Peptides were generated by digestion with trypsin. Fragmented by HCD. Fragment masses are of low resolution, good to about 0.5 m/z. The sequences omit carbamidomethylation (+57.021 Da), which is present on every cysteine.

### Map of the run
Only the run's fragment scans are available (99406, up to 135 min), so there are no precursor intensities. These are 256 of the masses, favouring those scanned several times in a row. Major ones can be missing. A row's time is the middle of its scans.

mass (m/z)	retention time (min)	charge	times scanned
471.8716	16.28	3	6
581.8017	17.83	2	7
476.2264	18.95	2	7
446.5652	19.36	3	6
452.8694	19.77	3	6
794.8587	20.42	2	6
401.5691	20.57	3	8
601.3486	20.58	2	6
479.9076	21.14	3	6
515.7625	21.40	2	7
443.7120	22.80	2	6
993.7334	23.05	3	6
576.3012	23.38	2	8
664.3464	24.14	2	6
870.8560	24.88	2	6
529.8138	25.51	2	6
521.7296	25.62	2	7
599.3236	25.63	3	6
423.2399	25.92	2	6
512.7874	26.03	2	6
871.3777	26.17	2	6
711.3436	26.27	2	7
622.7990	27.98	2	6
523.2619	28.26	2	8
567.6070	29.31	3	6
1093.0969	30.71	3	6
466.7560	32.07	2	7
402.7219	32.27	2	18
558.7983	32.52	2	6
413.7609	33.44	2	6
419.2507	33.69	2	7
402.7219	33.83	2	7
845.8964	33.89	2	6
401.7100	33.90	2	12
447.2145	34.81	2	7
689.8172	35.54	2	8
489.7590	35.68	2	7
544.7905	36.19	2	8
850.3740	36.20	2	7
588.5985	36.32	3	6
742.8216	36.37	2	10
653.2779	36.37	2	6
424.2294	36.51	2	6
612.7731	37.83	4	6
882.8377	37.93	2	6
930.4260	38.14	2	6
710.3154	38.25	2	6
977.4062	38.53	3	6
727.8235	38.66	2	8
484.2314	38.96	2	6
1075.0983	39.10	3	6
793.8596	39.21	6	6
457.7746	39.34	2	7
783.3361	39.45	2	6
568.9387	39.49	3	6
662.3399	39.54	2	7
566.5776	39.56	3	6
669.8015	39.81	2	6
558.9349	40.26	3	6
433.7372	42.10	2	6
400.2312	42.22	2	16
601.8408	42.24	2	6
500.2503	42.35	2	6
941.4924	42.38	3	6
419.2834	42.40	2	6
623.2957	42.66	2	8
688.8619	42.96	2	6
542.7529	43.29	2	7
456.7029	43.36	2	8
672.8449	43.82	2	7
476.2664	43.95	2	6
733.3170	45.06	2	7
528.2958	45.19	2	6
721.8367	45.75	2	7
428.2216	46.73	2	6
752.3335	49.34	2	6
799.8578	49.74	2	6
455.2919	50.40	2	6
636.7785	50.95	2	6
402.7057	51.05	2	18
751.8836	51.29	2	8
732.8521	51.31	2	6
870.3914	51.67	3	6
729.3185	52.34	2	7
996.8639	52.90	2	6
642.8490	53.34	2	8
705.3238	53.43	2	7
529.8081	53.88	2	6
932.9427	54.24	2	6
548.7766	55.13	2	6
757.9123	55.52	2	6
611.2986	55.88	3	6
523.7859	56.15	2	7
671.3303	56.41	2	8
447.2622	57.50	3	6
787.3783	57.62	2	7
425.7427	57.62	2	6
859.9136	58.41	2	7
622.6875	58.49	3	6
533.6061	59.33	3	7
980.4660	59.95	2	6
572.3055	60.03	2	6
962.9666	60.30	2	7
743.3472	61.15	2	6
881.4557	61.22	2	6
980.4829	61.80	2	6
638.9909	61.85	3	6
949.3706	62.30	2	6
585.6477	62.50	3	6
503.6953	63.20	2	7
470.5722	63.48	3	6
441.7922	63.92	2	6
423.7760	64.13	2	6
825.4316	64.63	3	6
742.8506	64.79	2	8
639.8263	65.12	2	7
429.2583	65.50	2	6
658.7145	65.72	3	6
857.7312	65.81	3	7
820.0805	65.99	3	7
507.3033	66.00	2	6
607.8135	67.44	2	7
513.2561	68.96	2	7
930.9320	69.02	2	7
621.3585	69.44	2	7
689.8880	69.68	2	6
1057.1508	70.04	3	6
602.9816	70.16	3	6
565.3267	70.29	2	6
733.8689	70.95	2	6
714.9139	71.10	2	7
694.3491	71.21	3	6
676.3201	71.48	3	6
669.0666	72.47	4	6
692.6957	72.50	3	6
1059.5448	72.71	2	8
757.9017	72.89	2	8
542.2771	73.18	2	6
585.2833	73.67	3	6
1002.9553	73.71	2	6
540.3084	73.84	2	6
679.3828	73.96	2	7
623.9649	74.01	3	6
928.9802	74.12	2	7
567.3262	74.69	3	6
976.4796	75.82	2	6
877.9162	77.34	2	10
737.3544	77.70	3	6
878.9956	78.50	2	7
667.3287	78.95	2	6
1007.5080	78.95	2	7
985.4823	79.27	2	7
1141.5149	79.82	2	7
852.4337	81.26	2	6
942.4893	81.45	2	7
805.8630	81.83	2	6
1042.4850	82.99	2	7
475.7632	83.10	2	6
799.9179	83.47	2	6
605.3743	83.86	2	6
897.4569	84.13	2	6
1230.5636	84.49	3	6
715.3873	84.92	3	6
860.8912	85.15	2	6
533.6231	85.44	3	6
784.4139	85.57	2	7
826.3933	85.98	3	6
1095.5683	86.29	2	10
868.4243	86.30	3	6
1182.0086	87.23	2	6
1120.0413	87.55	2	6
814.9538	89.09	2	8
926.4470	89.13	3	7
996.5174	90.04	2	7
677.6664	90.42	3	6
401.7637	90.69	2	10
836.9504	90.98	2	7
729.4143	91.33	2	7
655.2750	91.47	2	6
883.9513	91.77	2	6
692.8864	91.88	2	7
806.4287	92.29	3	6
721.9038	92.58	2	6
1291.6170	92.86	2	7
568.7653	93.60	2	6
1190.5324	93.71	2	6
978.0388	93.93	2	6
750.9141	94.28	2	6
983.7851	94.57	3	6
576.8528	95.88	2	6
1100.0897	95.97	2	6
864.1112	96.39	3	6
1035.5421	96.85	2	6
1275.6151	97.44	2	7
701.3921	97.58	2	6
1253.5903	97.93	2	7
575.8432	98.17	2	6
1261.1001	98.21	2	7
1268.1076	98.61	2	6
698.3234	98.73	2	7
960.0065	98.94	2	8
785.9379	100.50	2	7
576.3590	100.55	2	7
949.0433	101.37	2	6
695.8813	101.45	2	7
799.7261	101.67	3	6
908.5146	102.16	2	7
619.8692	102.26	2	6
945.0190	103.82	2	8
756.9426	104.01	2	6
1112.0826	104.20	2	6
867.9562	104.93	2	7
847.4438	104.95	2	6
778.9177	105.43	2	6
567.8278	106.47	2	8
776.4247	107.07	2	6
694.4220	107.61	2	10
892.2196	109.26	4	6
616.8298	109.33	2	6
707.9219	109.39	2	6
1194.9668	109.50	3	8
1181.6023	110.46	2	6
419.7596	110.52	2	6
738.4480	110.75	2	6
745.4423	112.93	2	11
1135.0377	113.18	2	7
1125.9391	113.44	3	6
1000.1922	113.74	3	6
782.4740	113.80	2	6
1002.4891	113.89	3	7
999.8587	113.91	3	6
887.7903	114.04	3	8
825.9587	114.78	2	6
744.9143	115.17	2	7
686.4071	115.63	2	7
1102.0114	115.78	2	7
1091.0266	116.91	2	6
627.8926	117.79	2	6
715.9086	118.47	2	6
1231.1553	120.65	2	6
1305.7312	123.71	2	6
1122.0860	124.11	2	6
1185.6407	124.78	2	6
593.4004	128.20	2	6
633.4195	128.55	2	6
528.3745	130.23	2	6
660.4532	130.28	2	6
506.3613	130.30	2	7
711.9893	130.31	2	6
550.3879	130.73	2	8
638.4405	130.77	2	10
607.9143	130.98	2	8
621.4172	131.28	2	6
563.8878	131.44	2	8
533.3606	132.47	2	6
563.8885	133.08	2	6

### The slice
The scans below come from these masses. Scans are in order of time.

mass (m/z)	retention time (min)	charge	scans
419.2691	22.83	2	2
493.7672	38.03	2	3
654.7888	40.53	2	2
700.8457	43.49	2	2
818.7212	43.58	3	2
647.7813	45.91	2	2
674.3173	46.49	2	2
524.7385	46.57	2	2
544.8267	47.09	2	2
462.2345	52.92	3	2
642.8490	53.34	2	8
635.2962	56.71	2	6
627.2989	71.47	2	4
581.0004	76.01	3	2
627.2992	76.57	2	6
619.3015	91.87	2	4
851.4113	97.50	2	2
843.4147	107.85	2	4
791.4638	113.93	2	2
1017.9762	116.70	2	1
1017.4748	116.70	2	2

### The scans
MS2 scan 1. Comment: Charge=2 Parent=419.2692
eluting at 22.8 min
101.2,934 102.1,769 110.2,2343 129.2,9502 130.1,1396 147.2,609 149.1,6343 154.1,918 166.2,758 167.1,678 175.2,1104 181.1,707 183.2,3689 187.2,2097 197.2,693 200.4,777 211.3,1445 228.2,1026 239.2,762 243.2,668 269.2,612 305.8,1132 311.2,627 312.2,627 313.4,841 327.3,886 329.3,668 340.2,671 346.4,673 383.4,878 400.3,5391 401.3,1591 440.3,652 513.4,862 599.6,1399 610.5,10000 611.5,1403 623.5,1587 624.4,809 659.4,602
Peak annotations:
y1+ 175.2
y4+ 400.3
y5+ 513.4
y6+ 610.5
y6++ 305.8
b2+ 228.2
b2-NH3+ 211.3
a1+ 101.2
a2+ 200.4
y4+ 13C 401.3
y6+ 13C 611.5
Sequence: KVPLPAGR, probability 98%

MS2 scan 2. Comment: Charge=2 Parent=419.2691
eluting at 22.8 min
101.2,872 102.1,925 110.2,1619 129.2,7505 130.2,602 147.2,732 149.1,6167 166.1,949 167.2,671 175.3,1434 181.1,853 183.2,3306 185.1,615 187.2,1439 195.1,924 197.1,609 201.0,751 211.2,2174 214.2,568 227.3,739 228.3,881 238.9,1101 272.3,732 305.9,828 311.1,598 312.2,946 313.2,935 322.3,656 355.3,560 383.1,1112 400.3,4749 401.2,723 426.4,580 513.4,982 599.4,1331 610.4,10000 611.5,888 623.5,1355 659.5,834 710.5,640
The same precursor as scan 1 and at about the same time. The peaks in common include scan 1's b2+, y1+, y4+, y5+, y6+ and y6++.
Peak annotations:
y1+ 175.3
y4+ 400.3
y5+ 513.4
y6+ 610.4
y6++ 305.9
y7++ 355.3
b2+ 228.3
y2-H2O+ 214.2
b2-NH3+ 211.2
a1+ 101.2
y4+ 13C 401.2
y6+ 13C 611.5
Sequence: KVPLPAGR, probability 99%

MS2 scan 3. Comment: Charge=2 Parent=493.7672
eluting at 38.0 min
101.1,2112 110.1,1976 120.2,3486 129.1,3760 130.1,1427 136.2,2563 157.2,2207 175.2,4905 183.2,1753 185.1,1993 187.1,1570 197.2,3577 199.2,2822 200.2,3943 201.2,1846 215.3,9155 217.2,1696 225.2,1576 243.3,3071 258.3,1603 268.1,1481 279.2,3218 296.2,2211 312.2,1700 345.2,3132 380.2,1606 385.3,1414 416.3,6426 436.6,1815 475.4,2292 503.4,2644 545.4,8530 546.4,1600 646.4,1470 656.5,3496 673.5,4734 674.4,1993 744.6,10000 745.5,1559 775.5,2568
Peak annotations:
y1+ 175.2
y3+ 345.2
y4+ 416.3
y5+ 545.4
y6+ 673.5
y7+ 744.6
b2+ 243.3
y1-H2O+ 157.2
b2-H2O+ 225.2
b3-H2O+ 296.2
a2+ 215.3
y5+ 13C 546.4
y6+ 13C 674.4
y7+ 13C 745.5
Sequence: ELAQEAGLR, probability 99%

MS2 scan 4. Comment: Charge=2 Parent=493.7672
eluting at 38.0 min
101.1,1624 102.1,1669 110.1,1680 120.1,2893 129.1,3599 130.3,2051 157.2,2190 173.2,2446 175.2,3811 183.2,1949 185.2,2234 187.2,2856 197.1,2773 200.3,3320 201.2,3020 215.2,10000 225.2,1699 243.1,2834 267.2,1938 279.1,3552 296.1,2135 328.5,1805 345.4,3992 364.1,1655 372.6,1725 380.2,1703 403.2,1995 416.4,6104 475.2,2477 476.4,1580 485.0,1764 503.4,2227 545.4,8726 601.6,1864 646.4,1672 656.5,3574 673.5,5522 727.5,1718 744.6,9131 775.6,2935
Same precursor as scan 3 and at about the same time. Recurring here: that scan's b2+, y1+, y3+, y4+, y5+, y6+ and y7+.
Peak annotations:
y1+ 175.2
y3+ 345.4
y4+ 416.4
y5+ 545.4
y6+ 673.5
y7+ 744.6
b2+ 243.1
y1-H2O+ 157.2
b2-H2O+ 225.2
a1+ 102.1
a2+ 215.2
p-H2O++ 485.0
Sequence: ELAQEAGLR, probability 99%

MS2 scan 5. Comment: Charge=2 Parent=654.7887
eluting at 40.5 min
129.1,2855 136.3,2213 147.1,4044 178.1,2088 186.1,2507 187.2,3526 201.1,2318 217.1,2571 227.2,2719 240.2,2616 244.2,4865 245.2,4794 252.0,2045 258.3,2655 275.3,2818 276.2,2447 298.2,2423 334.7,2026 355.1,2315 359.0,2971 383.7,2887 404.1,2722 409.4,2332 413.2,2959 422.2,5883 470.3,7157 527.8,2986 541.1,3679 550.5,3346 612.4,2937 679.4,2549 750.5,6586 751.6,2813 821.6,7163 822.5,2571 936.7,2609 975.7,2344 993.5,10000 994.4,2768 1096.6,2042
Peak annotations:
y1+ 147.1
y2+ 275.3
y3+ 422.2
y4+ 550.5
y5+ 679.4
y6+ 750.5
y7+ 821.6
y8+ 936.7
y9+ 993.5
y2-NH3+ 258.3
y9-H2O+ 975.7
b2-H2O+ 227.2
b3-H2O+ 298.2
b4-H2O+ 355.1
b5-H2O+ 470.3
b6-H2O+ 541.1
b7-H2O+ 612.4
a2+ 217.1
y6+ 13C 751.6
y7+ 13C 822.5
y9+ 13C 994.4
Sequence: EDAGDAAEQFQK, probability 99%

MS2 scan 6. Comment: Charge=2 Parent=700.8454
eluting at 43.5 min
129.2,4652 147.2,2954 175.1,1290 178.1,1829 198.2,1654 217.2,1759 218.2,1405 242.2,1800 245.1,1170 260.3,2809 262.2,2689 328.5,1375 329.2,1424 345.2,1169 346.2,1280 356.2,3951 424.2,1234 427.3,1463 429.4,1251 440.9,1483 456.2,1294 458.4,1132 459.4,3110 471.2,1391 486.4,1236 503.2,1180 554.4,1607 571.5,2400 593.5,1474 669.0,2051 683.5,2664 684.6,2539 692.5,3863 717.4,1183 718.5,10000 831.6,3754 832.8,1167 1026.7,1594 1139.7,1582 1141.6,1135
Peak annotations:
y1+ 147.2
y2+ 260.3
y7+ 717.4
y10+ 1026.7
y11+ 1139.7
b2+ 262.2
b11+ 1141.6
b11++ 571.5
y1-H2O+ 129.2
y2-H2O+ 242.2
y5-NH3+ 486.4
b2-NH3+ 245.1
Sequence: M[Oxidation]NIGDHITAGDIK, probability 99%

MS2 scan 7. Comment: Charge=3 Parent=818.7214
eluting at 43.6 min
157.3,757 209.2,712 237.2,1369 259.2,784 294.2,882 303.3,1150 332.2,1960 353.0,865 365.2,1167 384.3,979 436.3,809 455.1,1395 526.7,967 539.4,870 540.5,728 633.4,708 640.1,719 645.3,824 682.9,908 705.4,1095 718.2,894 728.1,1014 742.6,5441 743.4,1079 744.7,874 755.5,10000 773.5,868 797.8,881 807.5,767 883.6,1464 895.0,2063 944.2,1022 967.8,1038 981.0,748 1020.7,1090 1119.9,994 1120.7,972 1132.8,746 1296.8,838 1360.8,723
Peak annotations:
y7+ 645.3
y8+ 742.6
y10+ 967.8
y19++ 944.2
b3+ 332.2
b14++ 744.7
Sequence: ALM[Oxidation]VHVGGDNM[Oxidation]SDQPKPLGGGGER, probability 90%

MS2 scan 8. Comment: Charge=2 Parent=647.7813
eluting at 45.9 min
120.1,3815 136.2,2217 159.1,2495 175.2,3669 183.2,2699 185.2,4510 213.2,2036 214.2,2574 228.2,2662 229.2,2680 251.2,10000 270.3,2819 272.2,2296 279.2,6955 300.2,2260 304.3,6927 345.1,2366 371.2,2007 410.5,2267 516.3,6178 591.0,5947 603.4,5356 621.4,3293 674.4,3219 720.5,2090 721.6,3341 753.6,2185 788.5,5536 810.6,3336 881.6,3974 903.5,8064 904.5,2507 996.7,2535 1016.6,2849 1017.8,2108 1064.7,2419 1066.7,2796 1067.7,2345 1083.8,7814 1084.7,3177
Peak annotations:
y1+ 175.2
y2+ 304.3
y4+ 516.3
y5+ 603.4
y6+ 674.4
y7+ 788.5
y8+ 903.5
y9+ 1016.6
b2+ 279.2
b5+ 621.4
a2+ 251.2
imm Y 136.2
y8+ 13C 904.5
y9+ 13C 1017.8
Sequence: DYLDNASPDER, probability 99%

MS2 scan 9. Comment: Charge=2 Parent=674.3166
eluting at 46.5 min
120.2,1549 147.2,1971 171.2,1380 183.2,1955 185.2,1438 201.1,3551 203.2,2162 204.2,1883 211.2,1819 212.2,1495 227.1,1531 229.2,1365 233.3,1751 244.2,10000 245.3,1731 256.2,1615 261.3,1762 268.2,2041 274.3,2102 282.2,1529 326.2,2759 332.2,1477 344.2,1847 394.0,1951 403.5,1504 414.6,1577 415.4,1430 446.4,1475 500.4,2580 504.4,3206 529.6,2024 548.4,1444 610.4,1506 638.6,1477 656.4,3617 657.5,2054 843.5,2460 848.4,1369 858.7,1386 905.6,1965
Peak annotations:
y1+ 147.2
y6+ 548.4
y9+ 905.6
b2+ 229.2
b3+ 344.2
b2-H2O+ 211.2
b3-H2O+ 326.2
a2+ 201.1
Sequence: EVDVEEVGESAGK, probability 99%

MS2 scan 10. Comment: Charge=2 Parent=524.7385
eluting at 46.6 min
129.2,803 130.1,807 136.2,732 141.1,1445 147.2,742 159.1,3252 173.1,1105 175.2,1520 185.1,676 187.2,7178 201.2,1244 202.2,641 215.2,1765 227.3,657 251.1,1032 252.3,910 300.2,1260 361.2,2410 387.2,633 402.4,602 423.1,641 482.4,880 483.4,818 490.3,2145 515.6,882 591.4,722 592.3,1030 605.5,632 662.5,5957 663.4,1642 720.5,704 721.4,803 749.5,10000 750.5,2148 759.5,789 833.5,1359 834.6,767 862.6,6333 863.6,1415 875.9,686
Peak annotations:
y1+ 175.2
y2+ 361.2
y3+ 490.3
y4+ 605.5
y5+ 662.5
y6+ 749.5
y7+ 862.6
b2+ 187.2
b3+ 300.2
b4+ 387.2
p-H2O++ 515.6
y5+ 13C 663.4
y6+ 13C 750.5
y7+ 13C 863.6
Sequence: GELSGDEWR, probability 99%

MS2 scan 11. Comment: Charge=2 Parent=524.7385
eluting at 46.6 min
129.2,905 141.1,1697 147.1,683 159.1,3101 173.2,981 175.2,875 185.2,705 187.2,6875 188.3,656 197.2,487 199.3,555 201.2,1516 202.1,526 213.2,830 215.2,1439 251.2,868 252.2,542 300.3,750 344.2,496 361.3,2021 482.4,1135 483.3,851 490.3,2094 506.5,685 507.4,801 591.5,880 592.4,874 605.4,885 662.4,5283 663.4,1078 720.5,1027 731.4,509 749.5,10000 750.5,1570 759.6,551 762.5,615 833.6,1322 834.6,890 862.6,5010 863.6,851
Same precursor as scan 10 and at about the same time. Recurring here: that scan's b3+, y1+, y2+, y3+, y4+, y5+, y6+ and y7+.
Peak annotations:
y1+ 175.2
y2+ 361.3
y3+ 490.3
y4+ 605.4
y5+ 662.4
y6+ 749.5
y7+ 862.6
b2+ 187.2
b3+ 300.3
y2-NH3+ 344.2
y6-H2O+ 731.4
y5+ 13C 663.4
y6+ 13C 750.5
y7+ 13C 863.6
Sequence: GELSGDEWR, probability 99%

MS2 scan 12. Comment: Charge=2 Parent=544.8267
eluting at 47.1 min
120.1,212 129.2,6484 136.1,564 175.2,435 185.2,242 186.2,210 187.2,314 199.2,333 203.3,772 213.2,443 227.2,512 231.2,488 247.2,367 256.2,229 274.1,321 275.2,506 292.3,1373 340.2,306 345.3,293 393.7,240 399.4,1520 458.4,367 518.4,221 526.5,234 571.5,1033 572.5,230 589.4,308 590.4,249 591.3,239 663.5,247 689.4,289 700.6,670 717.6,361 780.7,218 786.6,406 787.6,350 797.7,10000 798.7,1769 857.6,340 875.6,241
Peak annotations:
y1+ 175.2
y3+ 345.3
y4+ 458.4
y5+ 571.5
y6+ 700.6
y7+ 797.7
y7++ 399.4
b2+ 292.3
b4+ 518.4
y2-H2O+ 256.2
b2-NH3+ 275.2
y5+ 13C 572.5
y7+ 13C 798.7
Sequence: YKPEILAVR, probability 99%

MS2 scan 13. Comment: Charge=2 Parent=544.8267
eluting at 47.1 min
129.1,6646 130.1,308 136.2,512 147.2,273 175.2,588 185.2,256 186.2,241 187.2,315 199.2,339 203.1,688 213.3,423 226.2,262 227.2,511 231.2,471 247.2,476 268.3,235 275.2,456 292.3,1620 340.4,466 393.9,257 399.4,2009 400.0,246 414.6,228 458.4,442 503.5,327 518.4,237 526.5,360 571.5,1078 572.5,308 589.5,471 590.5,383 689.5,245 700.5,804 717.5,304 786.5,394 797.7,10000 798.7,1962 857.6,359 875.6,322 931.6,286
Same precursor as scan 12 and at about the same time. The peaks in common include scan 12's b2+, b4+, y1+, y4+, y5+, y6+, y7+ and y7++.
Peak annotations:
y1+ 175.2
y4+ 458.4
y5+ 571.5
y6+ 700.5
y7+ 797.7
y7++ 399.4
b2+ 292.3
b4+ 518.4
b2-NH3+ 275.2
y5+ 13C 572.5
y7+ 13C 798.7
Sequence: YKPEILAVR, probability 98%

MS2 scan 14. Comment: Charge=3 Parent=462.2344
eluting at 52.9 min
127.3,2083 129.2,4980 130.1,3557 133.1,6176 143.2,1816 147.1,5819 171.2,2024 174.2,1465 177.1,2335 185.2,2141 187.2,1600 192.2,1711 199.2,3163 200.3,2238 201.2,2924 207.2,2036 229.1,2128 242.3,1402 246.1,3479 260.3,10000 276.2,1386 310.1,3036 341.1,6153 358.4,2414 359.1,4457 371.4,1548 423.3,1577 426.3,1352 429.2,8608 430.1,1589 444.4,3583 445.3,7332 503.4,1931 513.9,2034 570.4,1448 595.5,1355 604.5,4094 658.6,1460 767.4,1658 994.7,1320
Against scan 6, this peptide measures about 15.99 Da lighter. Shared peaks include that scan's y1+ and y2+. Shifted by that mass: that scan's b2+ to 246.1.
Peak annotations:
y1+ 147.1
y2+ 260.3
y5+ 503.4
y6+ 604.5
y10++ 513.9
y11++ 570.4
b2+ 246.1
y1-H2O+ 129.2
y2-H2O+ 242.3
b2-NH3+ 229.1
y7++ or b3+ 359.1
Sequence: MNIGDHITAGDIK, probability 99%

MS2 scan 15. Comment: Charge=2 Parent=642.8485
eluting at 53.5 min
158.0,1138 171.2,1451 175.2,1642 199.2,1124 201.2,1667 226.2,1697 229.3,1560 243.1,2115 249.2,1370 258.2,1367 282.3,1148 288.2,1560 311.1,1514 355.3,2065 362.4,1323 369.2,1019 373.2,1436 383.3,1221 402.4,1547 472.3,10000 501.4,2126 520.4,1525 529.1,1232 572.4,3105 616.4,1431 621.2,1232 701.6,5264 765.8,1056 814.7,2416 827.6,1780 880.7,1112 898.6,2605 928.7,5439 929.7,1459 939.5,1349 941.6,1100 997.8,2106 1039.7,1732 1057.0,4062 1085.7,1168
Peak annotations:
y1+ 175.2
y2+ 288.2
y3+ 402.4
y4+ 501.4
y5+ 572.4
y6+ 701.6
y7+ 814.7
y8+ 928.7
y9+ 1057.0
y9++ 529.1
b2+ 229.3
b9+ 997.8
y9-NH3+ 1039.7
a2+ 201.2
y8+ 13C 929.7
Sequence: VEQNLEAVNLR, probability 99%

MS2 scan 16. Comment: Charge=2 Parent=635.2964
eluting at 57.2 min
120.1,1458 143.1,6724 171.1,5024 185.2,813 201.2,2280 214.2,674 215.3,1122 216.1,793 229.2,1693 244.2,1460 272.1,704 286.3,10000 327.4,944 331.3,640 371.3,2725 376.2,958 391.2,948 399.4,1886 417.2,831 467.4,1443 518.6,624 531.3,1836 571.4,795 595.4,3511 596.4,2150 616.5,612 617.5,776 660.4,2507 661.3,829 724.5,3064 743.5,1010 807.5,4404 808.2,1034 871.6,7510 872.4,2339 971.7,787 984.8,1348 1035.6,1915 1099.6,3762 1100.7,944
Peak annotations:
y2+ 244.2
y3+ 391.2
y5+ 595.4
y6+ 724.5
y7+ 871.6
y8+ 984.8
y9+ 1099.6
b2+ 171.1
b3+ 286.3
b4+ 399.4
a2+ 143.1
a4+ 371.3
imm F 120.1
y7+ 13C 872.4
y9+ 13C 1100.7
Sequence: AVDIFEGM[Oxidation]M[Oxidation]PK, probability 99%

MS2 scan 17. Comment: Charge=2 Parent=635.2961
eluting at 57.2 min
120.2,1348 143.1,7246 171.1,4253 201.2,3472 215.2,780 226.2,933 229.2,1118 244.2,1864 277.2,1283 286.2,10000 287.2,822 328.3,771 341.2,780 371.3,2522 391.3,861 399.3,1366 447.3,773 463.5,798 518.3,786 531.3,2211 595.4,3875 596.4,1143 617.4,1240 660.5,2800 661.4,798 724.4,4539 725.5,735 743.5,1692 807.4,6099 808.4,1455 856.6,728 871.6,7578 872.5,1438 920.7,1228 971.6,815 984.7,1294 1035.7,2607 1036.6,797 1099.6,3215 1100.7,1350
The same precursor as scan 16 and at about the same time. Shared peaks include that scan's b4+, y2+, y3+, y5+, y6+, y7+, y8+ and y9+.
Peak annotations:
y2+ 244.2
y3+ 391.3
y5+ 595.4
y6+ 724.4
y7+ 871.6
y8+ 984.7
y9+ 1099.6
b2+ 171.1
b3+ 286.2
b4+ 399.3
y2-H2O+ 226.2
a2+ 143.1
a4+ 371.3
imm F 120.2
y5+ 13C 596.4
y6+ 13C 725.5
y7+ 13C 872.5
y9+ 13C 1100.7
Sequence: AVDIFEGM[Oxidation]M[Oxidation]PK, probability 99%

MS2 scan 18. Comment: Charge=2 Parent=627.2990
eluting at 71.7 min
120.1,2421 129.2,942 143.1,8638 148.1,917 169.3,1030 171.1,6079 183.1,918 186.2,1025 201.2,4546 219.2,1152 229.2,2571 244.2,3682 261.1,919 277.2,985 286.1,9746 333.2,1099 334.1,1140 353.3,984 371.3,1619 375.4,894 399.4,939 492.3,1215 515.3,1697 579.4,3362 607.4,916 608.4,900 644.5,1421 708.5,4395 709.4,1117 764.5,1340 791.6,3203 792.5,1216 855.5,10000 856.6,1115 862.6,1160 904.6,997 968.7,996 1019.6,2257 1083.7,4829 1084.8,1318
Relative to scan 17, this peptide measures about 15.99 Da lighter. Shared peaks include scan 17's b2+, b3+, b4+ and y2+. Moved by the same mass: that scan's y3+ to 375.4, y5+ to 579.4, y6+ to 708.5, y7+ to 855.5, y8+ to 968.7.
Peak annotations:
y2+ 244.2
y3+ 375.4
y5+ 579.4
y6+ 708.5
y7+ 855.5
y8+ 968.7
y9+ 1083.7
b2+ 171.1
b3+ 286.1
b4+ 399.4
y1-H2O+ 129.2
a2+ 143.1
a4+ 371.3
imm F 120.1
y6+ 13C 709.4
y7+ 13C 856.6
y9+ 13C 1084.8
Sequence: AVDIFEGM[Oxidation]MPK, probability 80% / AVDIFEGMM[Oxidation]PK, probability 20%
The doubt is over which residue is modified.

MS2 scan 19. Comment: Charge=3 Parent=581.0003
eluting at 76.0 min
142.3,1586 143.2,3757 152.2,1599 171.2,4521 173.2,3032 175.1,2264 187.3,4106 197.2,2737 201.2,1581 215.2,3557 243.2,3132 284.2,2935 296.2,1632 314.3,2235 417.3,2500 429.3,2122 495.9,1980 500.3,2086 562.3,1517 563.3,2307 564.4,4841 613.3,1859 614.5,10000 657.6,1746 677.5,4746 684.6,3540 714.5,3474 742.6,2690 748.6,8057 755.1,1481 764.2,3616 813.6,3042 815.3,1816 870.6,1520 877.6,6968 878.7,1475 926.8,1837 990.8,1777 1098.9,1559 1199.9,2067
Peak annotations:
y1+ 175.1
y6+ 614.5
y7+ 742.6
y8+ 870.6
y10+ 1098.9
y11+ 1199.9
y13++ 714.5
y14++ 764.2
b2+ 215.2
b3+ 314.3
b4+ 429.3
b10++ 564.4
b11++ 613.3
y14-H2O++ 755.1
b2-H2O+ 197.2
b3-H2O+ 296.2
a2+ 187.3
b9++ or y5-NH3+ 500.3
Sequence: ITVDLTDLQKPGTALR, probability 99%

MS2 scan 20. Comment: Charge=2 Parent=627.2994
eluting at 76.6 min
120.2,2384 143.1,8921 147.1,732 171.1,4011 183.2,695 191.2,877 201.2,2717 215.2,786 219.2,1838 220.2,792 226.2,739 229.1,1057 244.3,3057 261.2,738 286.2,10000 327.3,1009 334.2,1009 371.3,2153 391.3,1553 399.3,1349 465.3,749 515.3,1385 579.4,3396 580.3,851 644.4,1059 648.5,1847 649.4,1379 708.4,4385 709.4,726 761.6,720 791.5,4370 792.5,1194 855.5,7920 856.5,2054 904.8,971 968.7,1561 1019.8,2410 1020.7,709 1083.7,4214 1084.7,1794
Against scan 17, this peptide measures about 15.99 Da lighter. Shared peaks include scan 17's b2+, b3+, b4+, y2+ and y3+. Shifted by that mass: scan 17's y5+ to 579.4, y6+ to 708.4, y7+ to 855.5, y8+ to 968.7, y9+ to 1083.7.
Peak annotations:
y1+ 147.1
y2+ 244.3
y3+ 391.3
y5+ 579.4
y6+ 708.4
y7+ 855.5
y8+ 968.7
y9+ 1083.7
b2+ 171.1
b3+ 286.2
b4+ 399.3
y2-H2O+ 226.2
a2+ 143.1
a4+ 371.3
imm F 120.2
y5+ 13C 580.3
y6+ 13C 709.4
y7+ 13C 856.5
y9+ 13C 1084.7
Sequence: AVDIFEGMM[Oxidation]PK, probability 95% / AVDIFEGM[Oxidation]MPK, probability 5%
The doubt is over which residue is modified.

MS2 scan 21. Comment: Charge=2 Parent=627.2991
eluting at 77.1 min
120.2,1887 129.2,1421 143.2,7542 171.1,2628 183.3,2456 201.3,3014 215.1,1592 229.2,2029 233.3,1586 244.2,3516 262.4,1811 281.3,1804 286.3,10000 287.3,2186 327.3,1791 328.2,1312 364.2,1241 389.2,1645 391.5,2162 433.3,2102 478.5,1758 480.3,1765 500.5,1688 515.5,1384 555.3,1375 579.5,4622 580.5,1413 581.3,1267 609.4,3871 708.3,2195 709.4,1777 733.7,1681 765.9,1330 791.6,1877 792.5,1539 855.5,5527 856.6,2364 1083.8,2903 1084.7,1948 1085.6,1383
The same precursor as scan 20. The peaks in common include that scan's b2+, b3+, y2+, y3+, y5+, y6+, y7+ and y9+.
Peak annotations:
y2+ 244.2
y3+ 391.5
y5+ 579.5
y6+ 708.3
y7+ 855.5
y9+ 1083.8
b2+ 171.1
b3+ 286.3
y1-H2O+ 129.2
a2+ 143.2
imm F 120.2
y5+ 13C 580.5
y7+ 13C 856.6
y9+ 13C 1084.7
Sequence: AVDIFEGMM[Oxidation]PK, probability 75% / AVDIFEGM[Oxidation]MPK, probability 20%
The doubt is over which residue is modified.

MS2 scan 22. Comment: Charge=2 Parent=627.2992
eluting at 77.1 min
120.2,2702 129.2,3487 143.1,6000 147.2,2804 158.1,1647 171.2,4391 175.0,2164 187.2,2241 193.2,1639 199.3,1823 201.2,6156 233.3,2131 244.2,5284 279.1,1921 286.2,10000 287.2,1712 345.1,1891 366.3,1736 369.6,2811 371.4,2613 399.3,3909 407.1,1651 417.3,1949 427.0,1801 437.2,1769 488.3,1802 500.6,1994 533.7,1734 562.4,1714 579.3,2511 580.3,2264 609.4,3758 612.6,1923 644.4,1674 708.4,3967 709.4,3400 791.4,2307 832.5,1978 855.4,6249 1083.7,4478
The same precursor as scan 20. A modification may sit on another residue here, which would move the fragments between the two sites. The peaks in common include that scan's b3+, b4+, y1+, y2+, y5+, y6+, y7+ and y9+.
Peak annotations:
y1+ 147.2
y2+ 244.2
y5+ 579.3
y6+ 708.4
y7+ 855.4
y9+ 1083.7
b2+ 171.2
b3+ 286.2
b4+ 399.3
y1-H2O+ 129.2
y5-NH3+ 562.4
a2+ 143.1
a4+ 371.4
imm F 120.2
Sequence: AVDIFEGM[Oxidation]MPK, probability 55% / AVDIFEGMM[Oxidation]PK, probability 45%
The doubt is over which residue is modified.

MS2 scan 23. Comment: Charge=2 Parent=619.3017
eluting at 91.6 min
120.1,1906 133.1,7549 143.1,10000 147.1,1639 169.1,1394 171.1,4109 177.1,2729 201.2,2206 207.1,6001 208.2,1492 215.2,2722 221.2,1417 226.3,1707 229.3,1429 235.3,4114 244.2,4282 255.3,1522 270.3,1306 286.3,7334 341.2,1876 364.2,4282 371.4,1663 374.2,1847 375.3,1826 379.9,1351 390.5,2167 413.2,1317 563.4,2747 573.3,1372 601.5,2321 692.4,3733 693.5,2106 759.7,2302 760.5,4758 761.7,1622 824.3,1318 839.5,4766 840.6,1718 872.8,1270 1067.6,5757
Compared with scan 20, this peptide measures about 16.00 Da lighter. Shared peaks include scan 20's b2+, b3+, y1+ and y2+. Moved by the same mass: scan 20's y3+ to 375.3, y5+ to 563.4, y6+ to 692.4, y7+ to 839.5, y9+ to 1067.6.
Peak annotations:
y1+ 147.1
y2+ 244.2
y3+ 375.3
y5+ 563.4
y6+ 692.4
y7+ 839.5
y9+ 1067.6
b2+ 171.1
b3+ 286.3
y2-H2O+ 226.3
a2+ 143.1
a4+ 371.4
imm F 120.1
y6+ 13C 693.5
y7+ 13C 840.6
Sequence: AVDIFEGMMPK, probability 99%

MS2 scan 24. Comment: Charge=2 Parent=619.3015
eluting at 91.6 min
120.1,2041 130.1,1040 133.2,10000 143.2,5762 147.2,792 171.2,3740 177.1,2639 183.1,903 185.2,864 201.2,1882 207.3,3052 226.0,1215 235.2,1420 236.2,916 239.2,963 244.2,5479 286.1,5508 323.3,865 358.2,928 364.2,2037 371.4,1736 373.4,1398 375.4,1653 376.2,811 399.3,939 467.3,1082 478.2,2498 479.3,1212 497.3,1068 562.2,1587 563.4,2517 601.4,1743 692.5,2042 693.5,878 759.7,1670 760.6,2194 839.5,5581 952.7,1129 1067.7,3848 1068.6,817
The same precursor as scan 23 and at about the same time. Recurring here: that scan's b3+, y1+, y2+, y3+, y5+, y6+, y7+ and y9+.
Peak annotations:
y1+ 147.2
y2+ 244.2
y3+ 375.4
y5+ 563.4
y6+ 692.5
y7+ 839.5
y8+ 952.7
y9+ 1067.7
b2+ 171.2
b3+ 286.1
b4+ 399.3
y1-NH3+ 130.1
y3-NH3+ 358.2
a2+ 143.2
a4+ 371.4
imm F 120.1
y6+ 13C 693.5
y9+ 13C 1068.6
Sequence: AVDIFEGMMPK, probability 99%

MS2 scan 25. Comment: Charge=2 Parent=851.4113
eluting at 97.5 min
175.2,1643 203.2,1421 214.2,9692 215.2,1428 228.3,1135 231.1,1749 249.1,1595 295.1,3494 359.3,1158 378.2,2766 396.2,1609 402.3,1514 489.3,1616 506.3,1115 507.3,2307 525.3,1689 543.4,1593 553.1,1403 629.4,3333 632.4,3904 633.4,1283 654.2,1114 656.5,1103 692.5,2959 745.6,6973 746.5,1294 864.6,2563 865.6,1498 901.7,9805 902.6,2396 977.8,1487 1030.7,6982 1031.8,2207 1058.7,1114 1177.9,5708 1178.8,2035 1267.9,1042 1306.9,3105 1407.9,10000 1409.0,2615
Peak annotations:
y1+ 175.2
y5+ 632.4
y6+ 745.6
y8+ 901.7
y9+ 1030.7
y10+ 1177.9
y11+ 1306.9
y12+ 1407.9
b2+ 295.1
b3+ 396.2
b4+ 525.3
b3-H2O+ 378.2
b4-H2O+ 507.3
b11-H2O+ 1267.9
b5-H2O+ or y11++ 654.2
y5+ 13C 633.4
y6+ 13C 746.5
y8+ 13C 902.6
y9+ 13C 1031.8
y10+ 13C 1178.8
y12+ 13C 1409.0
Sequence: FM[Oxidation]TEFEGVITNLER, probability 99%

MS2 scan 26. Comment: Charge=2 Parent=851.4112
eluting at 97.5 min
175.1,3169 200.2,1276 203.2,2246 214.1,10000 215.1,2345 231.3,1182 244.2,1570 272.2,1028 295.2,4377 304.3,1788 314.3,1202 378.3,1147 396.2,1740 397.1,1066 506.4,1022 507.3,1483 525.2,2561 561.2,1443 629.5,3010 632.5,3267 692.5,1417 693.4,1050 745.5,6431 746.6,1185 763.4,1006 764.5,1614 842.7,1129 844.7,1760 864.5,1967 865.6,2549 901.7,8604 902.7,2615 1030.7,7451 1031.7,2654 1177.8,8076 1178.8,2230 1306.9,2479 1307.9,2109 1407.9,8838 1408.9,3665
Same precursor as scan 25 and at about the same time. Shared peaks include scan 25's y1+, y5+, y6+, y8+, y9+, y10+, y11+ and y12+.
Peak annotations:
y1+ 175.1
y2+ 304.3
y5+ 632.5
y6+ 745.5
y7+ 844.7
y8+ 901.7
y9+ 1030.7
y10+ 1177.8
y11+ 1306.9
y12+ 1407.9
b2+ 295.2
b3+ 396.2
b4+ 525.2
b3-H2O+ 378.3
b4-H2O+ 507.3
p-H2O++ 842.7
y6+ 13C 746.6
y8+ 13C 902.7
y9+ 13C 1031.7
y10+ 13C 1178.8
y11+ 13C 1307.9
y12+ 13C 1408.9
Sequence: FM[Oxidation]TEFEGVITNLER, probability 99%

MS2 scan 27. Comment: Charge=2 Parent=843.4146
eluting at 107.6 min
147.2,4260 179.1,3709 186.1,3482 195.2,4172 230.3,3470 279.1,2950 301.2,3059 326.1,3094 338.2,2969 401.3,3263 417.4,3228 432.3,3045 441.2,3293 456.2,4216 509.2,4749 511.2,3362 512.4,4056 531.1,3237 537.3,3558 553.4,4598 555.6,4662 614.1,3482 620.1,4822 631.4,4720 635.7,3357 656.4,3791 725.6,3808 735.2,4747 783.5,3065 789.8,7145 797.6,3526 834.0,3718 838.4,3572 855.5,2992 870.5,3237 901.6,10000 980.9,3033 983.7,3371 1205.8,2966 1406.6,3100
Relative to scan 26, this peptide measures about 15.99 Da lighter. Recurring here: scan 26's y8+. Moved by the same mass: scan 26's b2+ to 279.1, b4+ to 509.2.
Peak annotations:
y3+ 417.4
y4+ 531.1
y8+ 901.6
b2+ 279.1
b4+ 509.2
b5+ 656.4
Sequence: FMTEFEGVITNLER, probability 90%

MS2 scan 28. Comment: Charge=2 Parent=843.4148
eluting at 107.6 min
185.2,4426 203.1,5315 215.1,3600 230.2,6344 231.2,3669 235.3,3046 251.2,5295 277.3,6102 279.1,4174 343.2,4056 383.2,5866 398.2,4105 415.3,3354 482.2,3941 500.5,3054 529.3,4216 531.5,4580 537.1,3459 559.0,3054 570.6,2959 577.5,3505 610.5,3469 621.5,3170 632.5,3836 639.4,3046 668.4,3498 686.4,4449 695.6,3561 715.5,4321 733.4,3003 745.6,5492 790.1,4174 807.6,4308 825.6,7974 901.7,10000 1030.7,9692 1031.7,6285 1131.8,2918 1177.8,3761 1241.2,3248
Relative to scan 26, this peptide measures about 15.99 Da lighter. Recurring here: that scan's y5+, y6+, y8+, y9+ and y10+.
Peak annotations:
y4+ 531.5
y5+ 632.5
y6+ 745.6
y8+ 901.7
y9+ 1030.7
y10+ 1177.8
a2+ 251.2
y9+ 13C 1031.7
Sequence: FMTEFEGVITNLER, probability 99%

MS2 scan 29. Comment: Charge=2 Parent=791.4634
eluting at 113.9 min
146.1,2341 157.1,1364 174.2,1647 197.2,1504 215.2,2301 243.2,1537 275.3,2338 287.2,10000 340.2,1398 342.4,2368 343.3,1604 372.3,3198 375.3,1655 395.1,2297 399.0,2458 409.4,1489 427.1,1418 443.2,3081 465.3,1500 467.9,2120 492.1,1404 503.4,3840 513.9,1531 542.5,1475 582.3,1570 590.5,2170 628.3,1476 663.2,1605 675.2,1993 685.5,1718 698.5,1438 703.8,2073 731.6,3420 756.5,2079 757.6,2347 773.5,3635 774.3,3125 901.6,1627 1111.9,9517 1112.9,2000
Peak annotations:
y3+ 375.3
y4+ 503.4
y5+ 590.5
y8+ 901.6
y10+ 1111.9
b2+ 243.2
b3+ 372.3
y1-H2O+ 157.1
y6-H2O+ 685.5
a2+ 215.2
y10+ 13C 1112.9
Sequence: ELEVPIVVLSQLSR, probability 99%

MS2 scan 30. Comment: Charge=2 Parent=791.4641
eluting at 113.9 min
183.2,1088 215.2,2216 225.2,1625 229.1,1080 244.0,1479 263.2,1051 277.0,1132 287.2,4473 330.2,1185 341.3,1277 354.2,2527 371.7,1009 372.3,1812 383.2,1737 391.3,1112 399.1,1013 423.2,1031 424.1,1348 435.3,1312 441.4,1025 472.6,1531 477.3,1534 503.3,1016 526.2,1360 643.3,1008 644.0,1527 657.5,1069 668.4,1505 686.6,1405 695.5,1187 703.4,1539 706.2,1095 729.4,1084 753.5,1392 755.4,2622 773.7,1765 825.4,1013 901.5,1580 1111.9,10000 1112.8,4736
The same precursor as scan 29 and at about the same time. Shared peaks include scan 29's b3+, y4+, y8+ and y10+.
Peak annotations:
y4+ 503.3
y6+ 703.4
y8+ 901.5
y10+ 1111.9
b3+ 372.3
b2-H2O+ 225.2
b3-H2O+ 354.2
a2+ 215.2
y10+ 13C 1112.8
Sequence: ELEVPIVVLSQLSR, probability 90%

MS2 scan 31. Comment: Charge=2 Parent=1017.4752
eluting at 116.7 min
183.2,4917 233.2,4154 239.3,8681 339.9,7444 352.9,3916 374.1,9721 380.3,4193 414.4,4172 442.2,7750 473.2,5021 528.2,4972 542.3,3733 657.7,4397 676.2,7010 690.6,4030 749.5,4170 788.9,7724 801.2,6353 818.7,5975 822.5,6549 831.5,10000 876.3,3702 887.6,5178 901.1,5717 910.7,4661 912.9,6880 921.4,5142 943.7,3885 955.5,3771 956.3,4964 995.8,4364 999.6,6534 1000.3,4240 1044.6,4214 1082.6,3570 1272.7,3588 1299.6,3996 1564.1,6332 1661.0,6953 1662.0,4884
Peak annotations:
y14+ 1564.1
y15+ 1661.0
y16++ 912.9
b6+ 657.7
a2+ 183.2
y15+ 13C 1662.0
Sequence: LPYPDASFDAVTCAFGFR, probability 60% / none of these, probability 40%

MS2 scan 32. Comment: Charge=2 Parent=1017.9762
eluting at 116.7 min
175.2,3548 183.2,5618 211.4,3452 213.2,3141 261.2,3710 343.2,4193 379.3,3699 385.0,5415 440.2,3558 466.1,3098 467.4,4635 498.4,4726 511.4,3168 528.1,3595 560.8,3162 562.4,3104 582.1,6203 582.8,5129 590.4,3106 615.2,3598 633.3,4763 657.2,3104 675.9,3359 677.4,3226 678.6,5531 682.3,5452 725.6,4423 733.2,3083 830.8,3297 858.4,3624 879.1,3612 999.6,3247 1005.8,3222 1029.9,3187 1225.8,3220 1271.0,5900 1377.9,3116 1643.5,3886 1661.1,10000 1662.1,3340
Peak annotations:
y1+ 175.2
y3+ 379.3
y7+ 858.4
a2+ 183.2
Sequence: LPYPDASFDAVTCAFGFR as its M+1 isotope, probability 85% / none of these, probability 15%

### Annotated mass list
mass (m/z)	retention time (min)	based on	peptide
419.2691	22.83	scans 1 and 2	KVPLPAGR
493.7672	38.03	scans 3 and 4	ELAQEAGLR
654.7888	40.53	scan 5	EDAGDAAEQFQK
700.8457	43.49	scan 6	M[Oxidation]NIGDHITAGDIK
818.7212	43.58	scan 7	ALM[Oxidation]VHVGGDNM[Oxidation]SDQPKPLGGGGER
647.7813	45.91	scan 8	DYLDNASPDER
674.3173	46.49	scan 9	EVDVEEVGESAGK
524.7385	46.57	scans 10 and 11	GELSGDEWR
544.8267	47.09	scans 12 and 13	YKPEILAVR
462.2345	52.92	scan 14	MNIGDHITAGDIK
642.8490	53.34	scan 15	VEQNLEAVNLR
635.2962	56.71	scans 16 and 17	AVDIFEGM[Oxidation]M[Oxidation]PK
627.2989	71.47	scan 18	AVDIFEGM[Oxidation]MPK (site uncertain)
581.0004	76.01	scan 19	ITVDLTDLQKPGTALR
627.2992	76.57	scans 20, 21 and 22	AVDIFEGMM[Oxidation]PK (site uncertain)
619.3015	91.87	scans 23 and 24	AVDIFEGMMPK
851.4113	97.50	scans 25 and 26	FM[Oxidation]TEFEGVITNLER
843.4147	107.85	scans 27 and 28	FMTEFEGVITNLER
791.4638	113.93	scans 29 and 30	ELEVPIVVLSQLSR
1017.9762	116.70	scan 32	LPYPDASFDAVTCAFGFR as its M+1 isotope
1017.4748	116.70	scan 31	LPYPDASFDAVTCAFGFR (uncertain)